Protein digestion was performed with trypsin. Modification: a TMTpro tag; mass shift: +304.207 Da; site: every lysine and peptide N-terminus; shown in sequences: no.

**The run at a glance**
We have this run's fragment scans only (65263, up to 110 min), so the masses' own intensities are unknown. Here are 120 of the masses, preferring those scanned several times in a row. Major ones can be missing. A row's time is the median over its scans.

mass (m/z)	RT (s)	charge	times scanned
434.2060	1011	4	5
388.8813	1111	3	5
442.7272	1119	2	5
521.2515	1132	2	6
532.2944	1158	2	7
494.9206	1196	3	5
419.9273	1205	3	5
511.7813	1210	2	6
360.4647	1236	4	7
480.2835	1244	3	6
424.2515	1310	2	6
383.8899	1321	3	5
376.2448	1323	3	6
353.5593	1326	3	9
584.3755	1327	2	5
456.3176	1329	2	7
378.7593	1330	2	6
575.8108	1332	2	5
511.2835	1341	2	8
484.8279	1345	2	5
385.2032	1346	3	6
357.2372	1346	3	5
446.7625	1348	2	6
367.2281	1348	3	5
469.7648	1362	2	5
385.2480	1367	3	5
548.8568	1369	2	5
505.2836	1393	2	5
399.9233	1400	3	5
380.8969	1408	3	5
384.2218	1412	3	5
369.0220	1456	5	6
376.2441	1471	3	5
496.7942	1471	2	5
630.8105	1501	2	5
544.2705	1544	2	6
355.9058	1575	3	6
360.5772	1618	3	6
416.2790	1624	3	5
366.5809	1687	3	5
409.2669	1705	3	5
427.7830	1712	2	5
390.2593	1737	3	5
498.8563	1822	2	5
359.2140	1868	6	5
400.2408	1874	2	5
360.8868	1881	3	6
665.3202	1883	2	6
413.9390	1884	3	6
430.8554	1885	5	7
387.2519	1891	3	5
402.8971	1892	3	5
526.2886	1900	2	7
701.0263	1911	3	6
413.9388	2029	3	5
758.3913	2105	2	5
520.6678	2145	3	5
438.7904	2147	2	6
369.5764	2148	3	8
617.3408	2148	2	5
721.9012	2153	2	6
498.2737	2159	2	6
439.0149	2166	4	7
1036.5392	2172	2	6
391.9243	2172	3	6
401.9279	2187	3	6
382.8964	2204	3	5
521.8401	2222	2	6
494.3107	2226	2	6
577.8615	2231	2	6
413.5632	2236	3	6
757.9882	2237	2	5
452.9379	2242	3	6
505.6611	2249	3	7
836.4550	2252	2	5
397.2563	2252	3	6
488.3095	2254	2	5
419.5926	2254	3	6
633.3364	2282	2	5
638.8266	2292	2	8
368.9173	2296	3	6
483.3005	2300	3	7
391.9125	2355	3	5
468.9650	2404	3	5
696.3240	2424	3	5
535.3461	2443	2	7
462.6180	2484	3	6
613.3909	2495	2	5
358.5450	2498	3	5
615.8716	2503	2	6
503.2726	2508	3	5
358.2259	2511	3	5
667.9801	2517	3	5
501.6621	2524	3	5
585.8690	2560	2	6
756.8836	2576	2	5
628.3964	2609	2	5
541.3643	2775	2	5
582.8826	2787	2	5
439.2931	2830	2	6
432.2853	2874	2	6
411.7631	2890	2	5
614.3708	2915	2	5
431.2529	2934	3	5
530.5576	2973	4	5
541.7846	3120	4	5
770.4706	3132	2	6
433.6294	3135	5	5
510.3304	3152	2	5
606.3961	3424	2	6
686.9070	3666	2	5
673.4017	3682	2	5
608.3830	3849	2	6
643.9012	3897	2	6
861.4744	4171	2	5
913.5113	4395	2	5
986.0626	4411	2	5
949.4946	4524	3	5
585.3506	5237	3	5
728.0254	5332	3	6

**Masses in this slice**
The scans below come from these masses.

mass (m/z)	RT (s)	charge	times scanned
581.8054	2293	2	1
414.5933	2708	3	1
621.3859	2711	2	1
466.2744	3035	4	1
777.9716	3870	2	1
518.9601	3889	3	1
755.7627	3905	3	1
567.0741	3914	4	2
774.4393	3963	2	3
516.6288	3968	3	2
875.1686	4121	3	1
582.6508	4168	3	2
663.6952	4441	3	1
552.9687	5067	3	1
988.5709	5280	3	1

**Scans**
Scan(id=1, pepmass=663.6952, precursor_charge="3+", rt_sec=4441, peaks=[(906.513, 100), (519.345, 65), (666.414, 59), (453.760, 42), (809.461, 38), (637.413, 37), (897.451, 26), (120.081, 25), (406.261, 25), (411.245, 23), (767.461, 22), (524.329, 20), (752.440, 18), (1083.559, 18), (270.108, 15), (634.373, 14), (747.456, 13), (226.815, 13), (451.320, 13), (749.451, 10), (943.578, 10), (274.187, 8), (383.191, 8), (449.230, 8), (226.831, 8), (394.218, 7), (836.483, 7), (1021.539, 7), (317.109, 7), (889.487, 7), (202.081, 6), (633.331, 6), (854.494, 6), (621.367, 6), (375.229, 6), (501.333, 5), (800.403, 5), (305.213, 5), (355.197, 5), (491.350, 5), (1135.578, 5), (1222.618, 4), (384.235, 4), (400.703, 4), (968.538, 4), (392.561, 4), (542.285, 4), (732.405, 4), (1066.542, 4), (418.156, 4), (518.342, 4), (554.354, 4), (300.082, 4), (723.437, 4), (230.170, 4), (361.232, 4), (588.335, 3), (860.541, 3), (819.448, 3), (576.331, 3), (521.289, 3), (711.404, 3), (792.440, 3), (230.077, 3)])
Fragment assignments: immonium F (120.081) | int SN (202.081) | int ND (230.077) | int DPG (270.108) | y2+ (274.187) | whole tag (305.213) | int SND (317.109) | int PGDL (383.191) | y3-NH3+ (394.218) | b1+ (406.261) | y3+ (411.245) | int TSND (418.156) | y8++ (453.760) | a2+ (491.350) | b2-H2O+ (501.333) | b2+ (519.345) | y4+ (524.329) | int PGDLIH (633.331) | y5+ (637.413) | b3+ (666.414) | b4-H2O+ (749.451) | y6+ (752.440) | b4+ (767.461) | y7-NH3+ (792.440) | y7+ (809.461) | b5-H2O+ (836.483) | b5+ (854.494) | y8-NH3+ (889.487) | y8+ (906.513) | b6+ (968.538) | y9+ (1021.539) | b7-NH3+ (1066.542) | b7+ (1083.559) | y10+ (1135.578) | y11+ (1222.618)
Best match: TLFTSNDPGDLIHVR
Match probability: 99%

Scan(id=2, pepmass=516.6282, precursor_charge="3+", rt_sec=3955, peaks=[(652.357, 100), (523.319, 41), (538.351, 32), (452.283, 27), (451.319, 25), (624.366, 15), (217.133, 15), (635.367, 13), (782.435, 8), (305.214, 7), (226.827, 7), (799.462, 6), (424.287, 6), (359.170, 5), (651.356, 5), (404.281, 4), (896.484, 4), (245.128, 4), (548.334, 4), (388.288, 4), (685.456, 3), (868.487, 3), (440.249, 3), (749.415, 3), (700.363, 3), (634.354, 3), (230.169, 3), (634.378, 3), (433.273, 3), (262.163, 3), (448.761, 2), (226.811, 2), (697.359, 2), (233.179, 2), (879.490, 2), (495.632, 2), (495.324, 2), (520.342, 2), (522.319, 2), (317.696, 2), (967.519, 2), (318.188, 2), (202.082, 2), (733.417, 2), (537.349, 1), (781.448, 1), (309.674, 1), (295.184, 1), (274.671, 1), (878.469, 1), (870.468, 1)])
Fragment assignments: int NS (202.082) | int PF-CO (217.133) | int PF (245.128) | whole tag (305.214) | y3-H2O++ (317.696) | y3-NH3++ (318.188) | int PFN (359.170) | a1+ (424.287) | y5-NH3++ (440.249) | y5++ (448.761) | y1+ (451.319) | b1+ (452.283) | a2+ (495.324) | y2-H2O+ (520.342) | b2+ (523.319) | y2+ (538.351) | a3+ (624.366) | b3-H2O+ (634.354) | y3-H2O+ (634.378) | y3-NH3+ (635.367) | b3+ (652.357) | b4+ (749.415) | y4-H2O+ (781.448) | y4-NH3+ (782.435) | y4+ (799.462) | a5+ (868.487) | b5-H2O+ (878.469) | y5-NH3+ (879.490) | b5+ (896.484)
Best match: FAEPFNSK
Match probability: 99%

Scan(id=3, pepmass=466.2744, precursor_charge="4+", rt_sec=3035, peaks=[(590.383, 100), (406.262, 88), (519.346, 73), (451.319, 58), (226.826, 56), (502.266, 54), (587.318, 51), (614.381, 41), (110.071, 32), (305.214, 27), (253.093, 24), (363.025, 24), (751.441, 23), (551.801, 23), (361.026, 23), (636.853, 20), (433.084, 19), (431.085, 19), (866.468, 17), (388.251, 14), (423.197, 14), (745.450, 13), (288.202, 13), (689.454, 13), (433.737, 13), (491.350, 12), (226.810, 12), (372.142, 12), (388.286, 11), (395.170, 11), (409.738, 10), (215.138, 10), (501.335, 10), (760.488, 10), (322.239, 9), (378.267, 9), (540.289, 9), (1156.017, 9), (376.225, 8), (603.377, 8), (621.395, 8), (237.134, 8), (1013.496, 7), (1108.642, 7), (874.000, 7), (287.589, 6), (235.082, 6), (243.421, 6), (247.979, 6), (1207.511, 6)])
Fragment assignments: immonium H (110.071) | int VH (237.134) | int HN(deam) (253.093) | whole tag (305.214) | y3++ (376.225) | a1+ (378.267) | b1+ (406.262) | int AVHN(deam) (423.197) | y4++ (433.737) | y1+ (451.319) | a2+ (491.350) | b2-H2O+ (501.335) | y5++ (502.266) | b2+ (519.346) | y6++ (551.801) | y7++ (587.318) | b3+ (590.383) | y2+ (614.381) | y8++ (636.853) | b4+ (689.454) | y3+ (751.441) | b5+ (760.488) | y4+ (866.468)
Best match: TLAVAVHN(deam)HYK
Match probability: 99%

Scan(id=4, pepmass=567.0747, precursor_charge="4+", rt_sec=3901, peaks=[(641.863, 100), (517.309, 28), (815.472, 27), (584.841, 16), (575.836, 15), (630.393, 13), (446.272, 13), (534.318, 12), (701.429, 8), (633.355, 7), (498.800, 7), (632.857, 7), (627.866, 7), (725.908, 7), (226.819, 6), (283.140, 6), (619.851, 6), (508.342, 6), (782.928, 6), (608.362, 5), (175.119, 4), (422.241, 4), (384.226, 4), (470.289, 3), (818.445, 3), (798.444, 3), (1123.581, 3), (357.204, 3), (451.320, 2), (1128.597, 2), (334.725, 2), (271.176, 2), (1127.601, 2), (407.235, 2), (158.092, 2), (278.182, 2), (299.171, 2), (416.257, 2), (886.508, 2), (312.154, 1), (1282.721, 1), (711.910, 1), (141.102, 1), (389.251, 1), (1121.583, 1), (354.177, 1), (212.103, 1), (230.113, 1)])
Fragment assignments: y1-NH3+ (158.092) | y1+ (175.119) | int NP (212.103) | int GAT (230.113) | y2-NH3+ (271.176) | int NPA (283.140) | int NAL (299.171) | int PANA (354.177) | b3++ (357.204) | y3+ (389.251) | y4+ (446.272) | b5++ (470.289) | b6++ (498.800) | y5+ (517.309) | b7++ (534.318) | b8-H2O++ (575.836) | b8++ (584.841) | y6+ (630.393) | b9-H2O++ (632.857) | b9-NH3++ (633.355) | b9++ (641.863) | y7+ (701.429) | b11++ (725.908) | b12++ (782.928) | y8-NH3+ (798.444) | y8+ (815.472) | b13++ (818.445) | y9+ (886.508) | b9+ (1282.721)
Best match: HRDLLGATNPANALAGTLR
Match probability: 99%

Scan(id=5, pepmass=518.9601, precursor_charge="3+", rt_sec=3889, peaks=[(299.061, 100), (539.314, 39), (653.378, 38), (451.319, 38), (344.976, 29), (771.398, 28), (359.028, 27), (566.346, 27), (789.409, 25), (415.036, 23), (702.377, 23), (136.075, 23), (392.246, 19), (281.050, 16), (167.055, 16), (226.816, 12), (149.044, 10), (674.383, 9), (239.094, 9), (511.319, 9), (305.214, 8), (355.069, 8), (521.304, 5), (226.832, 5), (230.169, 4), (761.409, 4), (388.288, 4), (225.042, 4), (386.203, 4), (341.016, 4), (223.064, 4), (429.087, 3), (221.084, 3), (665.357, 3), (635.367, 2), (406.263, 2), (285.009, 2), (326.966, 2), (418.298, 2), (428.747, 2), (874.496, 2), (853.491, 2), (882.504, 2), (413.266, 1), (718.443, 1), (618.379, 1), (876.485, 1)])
Fragment assignments: immonium Y (136.075) | whole tag (305.214) | b1+ (392.246) | y1+ (451.319) | a2+ (511.319) | b2-H2O+ (521.304) | b2+ (539.314) | y2+ (566.346) | y3-H2O+ (635.367) | y3+ (653.378) | a3+ (674.383) | b3+ (702.377) | a4+ (761.409) | b4-H2O+ (771.398) | b4+ (789.409) | y5+ (853.491)
Best match: SFYSLSDK
Match probability: 99%

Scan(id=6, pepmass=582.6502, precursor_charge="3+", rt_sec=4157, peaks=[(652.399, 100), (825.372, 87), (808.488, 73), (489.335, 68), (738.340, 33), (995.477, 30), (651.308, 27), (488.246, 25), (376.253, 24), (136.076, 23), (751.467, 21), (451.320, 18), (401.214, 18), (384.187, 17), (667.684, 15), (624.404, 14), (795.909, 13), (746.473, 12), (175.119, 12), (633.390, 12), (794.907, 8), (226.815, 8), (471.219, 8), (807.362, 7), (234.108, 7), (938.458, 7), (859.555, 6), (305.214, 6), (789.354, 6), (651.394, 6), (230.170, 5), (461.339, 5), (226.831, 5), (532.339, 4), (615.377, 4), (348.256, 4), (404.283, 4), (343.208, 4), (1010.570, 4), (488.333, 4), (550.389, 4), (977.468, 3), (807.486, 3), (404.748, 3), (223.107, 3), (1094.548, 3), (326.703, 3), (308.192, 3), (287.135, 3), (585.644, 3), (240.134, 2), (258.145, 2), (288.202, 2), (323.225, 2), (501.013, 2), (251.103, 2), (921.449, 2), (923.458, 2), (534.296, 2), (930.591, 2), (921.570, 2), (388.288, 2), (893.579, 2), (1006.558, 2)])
Fragment assignments: immonium Y (136.076) | y1+ (175.119) | int SY-CO (223.107) | int GIS-H2O (240.134) | int SY (251.103) | int GIS (258.145) | y2-NH3+ (287.135) | whole tag (305.214) | a1+ (348.256) | b1+ (376.253) | y3-NH3+ (384.187) | y3+ (401.214) | a2+ (461.339) | y4-NH3+ (471.219) | y4+ (488.246) | b2+ (489.335) | a3+ (624.404) | y5+ (651.308) | b3+ (652.399) | y6+ (738.340) | b4+ (751.467) | y7-H2O+ (807.362) | b5+ (808.488) | y7+ (825.372) | a6+ (893.579) | b6+ (921.570) | y8+ (938.458) | y9-H2O+ (977.468) | y9+ (995.477) | y10+ (1094.548)
Best match: ALYVGISSYSPER
Match probability: 99%

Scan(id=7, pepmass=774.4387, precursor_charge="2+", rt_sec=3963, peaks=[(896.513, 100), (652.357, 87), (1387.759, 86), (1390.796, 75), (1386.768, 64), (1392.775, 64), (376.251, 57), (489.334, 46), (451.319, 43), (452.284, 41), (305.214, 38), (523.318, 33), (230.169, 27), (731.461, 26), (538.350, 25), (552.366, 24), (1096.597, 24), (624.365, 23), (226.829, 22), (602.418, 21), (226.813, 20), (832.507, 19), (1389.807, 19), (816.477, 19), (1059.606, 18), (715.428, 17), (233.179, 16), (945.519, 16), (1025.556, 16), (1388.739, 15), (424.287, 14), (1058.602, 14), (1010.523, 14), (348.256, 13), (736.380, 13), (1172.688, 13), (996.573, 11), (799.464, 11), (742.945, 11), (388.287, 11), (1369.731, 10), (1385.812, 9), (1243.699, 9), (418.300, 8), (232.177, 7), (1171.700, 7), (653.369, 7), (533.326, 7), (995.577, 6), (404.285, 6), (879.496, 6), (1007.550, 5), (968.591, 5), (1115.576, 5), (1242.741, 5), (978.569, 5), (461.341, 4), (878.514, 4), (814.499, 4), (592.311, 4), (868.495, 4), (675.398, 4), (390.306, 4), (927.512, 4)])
The same neutral mass as scan 2, at another charge and at about the same time. Recurring here: scan 2's b1+, b2+, b3+, y1+, y2+ and y4+.
Fragment assignments: whole tag (305.214) | a1+ (424.287) | y1+ (451.319) | b1+ (452.284) | b2+ (523.318) | y2+ (538.350) | a3+ (624.365) | b3+ (652.357) | y4+ (799.464) | y5+ (896.513) | y6-H2O+ (1007.550) | b6+ (1010.523) | y6+ (1025.556) | y7+ (1096.597)
Best match: FAEPFNSK
Match probability: 99%
Likely also present: AILETYTK [z=2] - b2+ (489.334) | y2+ (552.366) | b3+ (602.418) | y3+ (715.428) | b4+ (731.461) | y4+ (816.477) | b5+ (832.507) | y5+ (945.519) | b6+ (995.577) | y6+ (1058.602)

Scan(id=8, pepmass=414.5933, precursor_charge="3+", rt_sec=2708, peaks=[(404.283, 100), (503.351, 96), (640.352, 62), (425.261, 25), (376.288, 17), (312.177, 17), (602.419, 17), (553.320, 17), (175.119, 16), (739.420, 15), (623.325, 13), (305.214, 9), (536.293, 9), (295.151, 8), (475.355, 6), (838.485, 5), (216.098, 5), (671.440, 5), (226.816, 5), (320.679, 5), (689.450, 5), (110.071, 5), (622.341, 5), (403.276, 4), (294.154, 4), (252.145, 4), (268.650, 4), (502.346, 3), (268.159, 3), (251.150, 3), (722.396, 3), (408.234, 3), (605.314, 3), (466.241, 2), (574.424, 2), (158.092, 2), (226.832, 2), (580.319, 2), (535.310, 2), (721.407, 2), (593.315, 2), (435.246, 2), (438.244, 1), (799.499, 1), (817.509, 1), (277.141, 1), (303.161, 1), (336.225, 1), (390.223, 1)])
Fragment assignments: immonium H (110.071) | y1-NH3+ (158.092) | y1+ (175.119) | int SQ (216.098) | int LH (251.150) | y4-NH3++ (268.650) | y2-NH3+ (295.151) | whole tag (305.214) | y2+ (312.177) | y5++ (320.679) | a1+ (376.288) | b1+ (404.283) | y3-NH3+ (408.234) | y3+ (425.261) | int SQLH (466.241) | a2+ (475.355) | b2+ (503.351) | y4-H2O+ (535.310) | y4-NH3+ (536.293) | y4+ (553.320) | a3+ (574.424) | b3+ (602.419) | y5-H2O+ (622.341) | y5-NH3+ (623.325) | y5+ (640.352) | b4-H2O+ (671.440) | b4+ (689.450) | y6-H2O+ (721.407) | y6-NH3+ (722.396) | y6+ (739.420) | b5-H2O+ (799.499) | b5+ (817.509) | y7+ (838.485)
Best match: VVVSQLHR
Match probability: 99%

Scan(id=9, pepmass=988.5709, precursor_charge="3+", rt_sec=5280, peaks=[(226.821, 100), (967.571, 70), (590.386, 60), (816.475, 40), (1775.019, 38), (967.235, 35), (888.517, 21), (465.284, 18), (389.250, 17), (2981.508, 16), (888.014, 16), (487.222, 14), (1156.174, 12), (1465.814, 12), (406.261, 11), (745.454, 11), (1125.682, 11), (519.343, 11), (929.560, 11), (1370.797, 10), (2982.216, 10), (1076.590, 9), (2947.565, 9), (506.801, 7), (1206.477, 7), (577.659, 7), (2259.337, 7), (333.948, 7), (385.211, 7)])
Fragment assignments: y3+ (389.250) | b1+ (406.261) | int PEIM(ox) (487.222) | b2+ (519.343) | b3+ (590.386) | b5+ (816.475) | y13++ (888.014) | y13++ M+1 (888.517) | b6+ (929.560) | precursor-CH4SO+++ (967.235) | precursor-CH4SO+++ M+1 (967.571) | b7+ (1076.590) | b8-CH4SO+ (1125.682) | y10+ (1465.814) | y13+ (1775.019)
Best match: TLAPEIM(ox)IPLVATDKELDTLR
Match probability: 90%

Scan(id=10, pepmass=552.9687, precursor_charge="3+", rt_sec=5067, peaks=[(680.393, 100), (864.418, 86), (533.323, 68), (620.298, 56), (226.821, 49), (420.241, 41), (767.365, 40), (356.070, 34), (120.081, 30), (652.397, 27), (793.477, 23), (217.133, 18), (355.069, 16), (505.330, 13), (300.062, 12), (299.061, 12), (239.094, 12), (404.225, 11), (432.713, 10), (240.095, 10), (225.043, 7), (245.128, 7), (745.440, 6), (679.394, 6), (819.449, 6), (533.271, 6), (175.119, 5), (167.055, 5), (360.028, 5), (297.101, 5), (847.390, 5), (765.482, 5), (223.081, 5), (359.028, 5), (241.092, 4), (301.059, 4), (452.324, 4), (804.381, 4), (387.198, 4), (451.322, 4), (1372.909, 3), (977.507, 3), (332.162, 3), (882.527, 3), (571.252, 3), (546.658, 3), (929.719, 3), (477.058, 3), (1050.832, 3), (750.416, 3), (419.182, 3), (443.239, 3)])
Fragment assignments: immonium F (120.081) | y1+ (175.119) | int PF-CO (217.133) | int PF (245.128) | int PFS (332.162) | y3-NH3+ (387.198) | y3+ (404.225) | b1+ (420.241) | y7++ (432.713) | a2+ (505.330) | y4+ (533.271) | b2+ (533.323) | y5+ (620.298) | a3+ (652.397) | b3+ (680.393) | a4+ (765.482) | y6+ (767.365) | b4+ (793.477) | y7-NH3+ (847.390) | y7+ (864.418) | y8+ (977.507)
Best match: DLFLPFSEQTR
Match probability: 99%

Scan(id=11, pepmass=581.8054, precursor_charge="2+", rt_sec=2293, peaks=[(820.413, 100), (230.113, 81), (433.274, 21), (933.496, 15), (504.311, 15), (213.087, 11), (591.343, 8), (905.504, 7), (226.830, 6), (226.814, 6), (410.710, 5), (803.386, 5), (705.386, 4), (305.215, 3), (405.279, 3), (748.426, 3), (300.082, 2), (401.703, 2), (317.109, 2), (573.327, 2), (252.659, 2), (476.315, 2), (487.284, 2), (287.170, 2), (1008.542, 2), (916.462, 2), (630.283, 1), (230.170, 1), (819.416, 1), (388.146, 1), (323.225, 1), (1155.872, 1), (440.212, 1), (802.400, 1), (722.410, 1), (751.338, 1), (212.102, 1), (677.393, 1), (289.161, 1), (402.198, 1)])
Fragment assignments: y2-H2O+ (212.102) | y2-NH3+ (213.087) | y2+ (230.113) | whole tag (305.215) | int SND (317.109) | int ASND (388.146) | a1+ (405.279) | b1+ (433.274) | y4-H2O+ (440.212) | a2+ (476.315) | b2-NH3+ (487.284) | b2+ (504.311) | b3-H2O+ (573.327) | b3+ (591.343) | a4+ (677.393) | b4+ (705.386) | b5-H2O+ (802.400) | b5-NH3+ (803.386) | b5+ (820.413) | a6+ (905.504) | b6-NH3+ (916.462) | b6+ (933.496)
Best match: QASNDLPN
Match probability: 99%

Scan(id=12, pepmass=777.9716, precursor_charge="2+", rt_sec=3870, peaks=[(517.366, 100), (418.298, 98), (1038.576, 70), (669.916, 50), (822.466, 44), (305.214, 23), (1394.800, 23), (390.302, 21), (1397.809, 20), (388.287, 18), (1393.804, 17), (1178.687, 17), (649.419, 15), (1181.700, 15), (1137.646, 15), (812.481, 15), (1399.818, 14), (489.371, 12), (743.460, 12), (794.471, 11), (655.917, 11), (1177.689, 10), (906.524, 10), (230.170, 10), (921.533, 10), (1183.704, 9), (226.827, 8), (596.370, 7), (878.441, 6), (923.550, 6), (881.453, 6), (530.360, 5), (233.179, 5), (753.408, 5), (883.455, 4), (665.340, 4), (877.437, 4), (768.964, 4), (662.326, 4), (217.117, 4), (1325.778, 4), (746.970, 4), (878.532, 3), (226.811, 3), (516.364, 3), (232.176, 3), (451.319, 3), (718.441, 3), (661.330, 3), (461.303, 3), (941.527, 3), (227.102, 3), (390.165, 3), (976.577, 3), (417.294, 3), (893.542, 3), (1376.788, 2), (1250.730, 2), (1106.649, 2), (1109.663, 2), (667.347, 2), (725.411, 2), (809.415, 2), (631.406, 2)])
Fragment assignments: y2+ (217.117) | int PE (227.102) | whole tag (305.214) | int PEY (390.165) | a1+ (390.302) | b1+ (418.298) | a2+ (489.371) | b2+ (517.366) | int KP (530.360) | int YK (596.370) | y3-H2O+ (631.406) | y3+ (649.419) | b6++ (669.916) | b7++ (718.441) | int EYK (725.411) | b4+ (743.460) | precursor-H2O++ (768.964) | y4-H2O+ (794.471) | y4+ (812.481) | int PEYK (822.466) | a5+ (878.532) | b5+ (906.524) | y5+ (941.527) | y6+ (1038.576) | y7+ (1137.646)
Best match: LVPEYKPT
Match probability: 99%

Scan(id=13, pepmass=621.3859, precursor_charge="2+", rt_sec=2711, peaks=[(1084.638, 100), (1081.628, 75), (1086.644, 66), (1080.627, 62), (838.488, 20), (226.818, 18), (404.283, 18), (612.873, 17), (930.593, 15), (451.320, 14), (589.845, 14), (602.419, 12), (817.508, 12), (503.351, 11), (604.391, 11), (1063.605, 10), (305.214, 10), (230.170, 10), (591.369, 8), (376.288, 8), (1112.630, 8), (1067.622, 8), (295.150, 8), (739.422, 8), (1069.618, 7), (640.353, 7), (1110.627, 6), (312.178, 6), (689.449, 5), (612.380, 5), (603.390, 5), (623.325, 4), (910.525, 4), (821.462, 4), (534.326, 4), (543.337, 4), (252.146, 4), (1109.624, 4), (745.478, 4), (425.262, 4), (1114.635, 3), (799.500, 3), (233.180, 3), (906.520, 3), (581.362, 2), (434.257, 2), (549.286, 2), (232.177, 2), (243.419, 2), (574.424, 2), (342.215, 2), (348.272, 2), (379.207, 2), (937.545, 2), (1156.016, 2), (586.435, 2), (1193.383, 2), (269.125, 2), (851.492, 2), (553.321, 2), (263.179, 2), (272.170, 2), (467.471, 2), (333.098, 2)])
Same neutral mass as scan 8, at another charge and at about the same time. The peaks in common include scan 8's b4+, b5+, y2+, y3+, y4+, y5+, y6+ and y7+.
Fragment assignments: y2-NH3+ (295.150) | whole tag (305.214) | y2+ (312.178) | a1+ (376.288) | int QLH (379.207) | b1+ (404.283) | y3+ (425.262) | b2+ (503.351) | b7++ (534.326) | y4+ (553.321) | a3+ (574.424) | b3+ (602.419) | precursor-H2O++ (612.380) | precursor-NH3++ (612.873) | y5-NH3+ (623.325) | y5+ (640.353) | b4+ (689.449) | y6+ (739.422) | b5-H2O+ (799.500) | b5+ (817.508) | y7-NH3+ (821.462) | y7+ (838.488) | b6+ (930.593)
Best match: VVVSQLHR
Match probability: 99%

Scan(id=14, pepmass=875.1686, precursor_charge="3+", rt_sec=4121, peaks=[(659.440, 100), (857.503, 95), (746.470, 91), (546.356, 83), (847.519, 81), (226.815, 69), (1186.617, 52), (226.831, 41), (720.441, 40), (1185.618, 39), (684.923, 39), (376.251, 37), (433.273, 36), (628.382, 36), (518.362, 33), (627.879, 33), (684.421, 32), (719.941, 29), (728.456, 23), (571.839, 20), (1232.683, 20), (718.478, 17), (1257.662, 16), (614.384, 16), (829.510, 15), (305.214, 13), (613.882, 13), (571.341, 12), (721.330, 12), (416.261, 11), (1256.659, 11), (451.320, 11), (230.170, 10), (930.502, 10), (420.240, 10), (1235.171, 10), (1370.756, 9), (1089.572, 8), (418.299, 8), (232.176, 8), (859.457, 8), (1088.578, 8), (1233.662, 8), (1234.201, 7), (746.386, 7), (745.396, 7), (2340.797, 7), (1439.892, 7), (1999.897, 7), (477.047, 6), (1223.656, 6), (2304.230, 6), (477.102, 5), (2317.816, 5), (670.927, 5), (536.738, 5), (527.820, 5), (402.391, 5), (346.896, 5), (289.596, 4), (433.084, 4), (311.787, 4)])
Fragment assignments: whole tag (305.214) | y3+ (416.261) | b4++ (527.820) | b5++ (571.341) | b6++ (627.879) | b6++ M+1 (628.382) | b7++ (684.421) | b7++ M+1 (684.923) | b8++ (719.941) | b8++ M+1 (720.441) | y7+ (746.386) | b11++ (847.519) | y8+ (859.457) | y9+ (930.502) | y11+ (1088.578) | y12+ (1185.618) | y12+ M+1 (1186.617) | y13+ (1256.659) | y13+ M+1 (1257.662)
Best match: SKTESLLAPSAALSAGDIQR
Match probability: 99%

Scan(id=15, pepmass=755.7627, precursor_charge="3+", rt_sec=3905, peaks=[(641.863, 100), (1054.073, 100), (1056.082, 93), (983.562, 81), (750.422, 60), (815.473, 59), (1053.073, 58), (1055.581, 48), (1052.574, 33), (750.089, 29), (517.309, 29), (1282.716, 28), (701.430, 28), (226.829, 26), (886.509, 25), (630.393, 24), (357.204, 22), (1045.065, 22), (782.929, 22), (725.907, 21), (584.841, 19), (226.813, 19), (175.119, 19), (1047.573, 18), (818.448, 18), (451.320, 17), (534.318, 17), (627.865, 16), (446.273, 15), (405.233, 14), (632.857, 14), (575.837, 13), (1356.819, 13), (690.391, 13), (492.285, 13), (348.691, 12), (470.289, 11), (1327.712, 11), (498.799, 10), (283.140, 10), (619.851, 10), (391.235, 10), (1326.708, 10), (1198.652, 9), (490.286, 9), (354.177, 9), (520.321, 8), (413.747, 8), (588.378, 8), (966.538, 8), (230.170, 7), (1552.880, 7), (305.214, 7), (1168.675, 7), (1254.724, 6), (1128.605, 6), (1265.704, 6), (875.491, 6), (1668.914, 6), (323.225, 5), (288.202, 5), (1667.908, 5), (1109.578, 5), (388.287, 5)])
Same neutral mass as scan 4, at another charge and at about the same time. Shared peaks include that scan's b13++, y1+, y4+, y5+, y6+, y7+, y8+ and y9+.
Fragment assignments: y1+ (175.119) | int NPA (283.140) | y2+ (288.202) | whole tag (305.214) | b3-NH3++ (348.691) | int PANA (354.177) | b3++ (357.204) | b4-NH3++ (405.233) | b4++ (413.747) | y4+ (446.273) | b5++ (470.289) | b6-NH3++ (490.286) | y10++ (492.285) | b6++ (498.799) | y5+ (517.309) | b7++ (534.318) | b8-H2O++ (575.837) | b8++ (584.841) | y6+ (630.393) | b9-H2O++ (632.857) | b9++ (641.863) | b10++ (690.391) | y7+ (701.430) | b11++ (725.907) | precursor-NH3+++ (750.089) | precursor-NH3+++ M+1 (750.422) | b12++ (782.929) | y8+ (815.473) | b13++ (818.448) | y9+ (886.509) | y10-NH3+ (966.538) | y10+ (983.562) | b8+ (1168.675) | y12+ (1198.652) | a9+ (1254.724) | b9+ (1282.716) | y14+ (1326.708) | y14+ M+1 (1327.712) | y16+ (1552.880) | y17+ (1667.908) | y17+ M+1 (1668.914)
Best match: HRDLLGATNPANALAGTLR
Match probability: 99%

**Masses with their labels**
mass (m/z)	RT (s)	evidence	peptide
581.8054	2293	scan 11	QASNDLPN
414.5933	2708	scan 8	VVVSQLHR
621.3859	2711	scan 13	VVVSQLHR
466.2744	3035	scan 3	TLAVAVHN(deam)HYK
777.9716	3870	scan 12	LVPEYKPT
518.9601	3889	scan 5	SFYSLSDK
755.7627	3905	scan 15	HRDLLGATNPANALAGTLR
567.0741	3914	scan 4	HRDLLGATNPANALAGTLR
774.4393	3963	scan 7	FAEPFNSK
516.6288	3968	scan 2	FAEPFNSK
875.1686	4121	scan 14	SKTESLLAPSAALSAGDIQR
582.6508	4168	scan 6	ALYVGISSYSPER
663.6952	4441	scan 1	TLFTSNDPGDLIHVR
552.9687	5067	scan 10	DLFLPFSEQTR
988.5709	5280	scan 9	TLAPEIM(ox)IPLVATDKELDTLR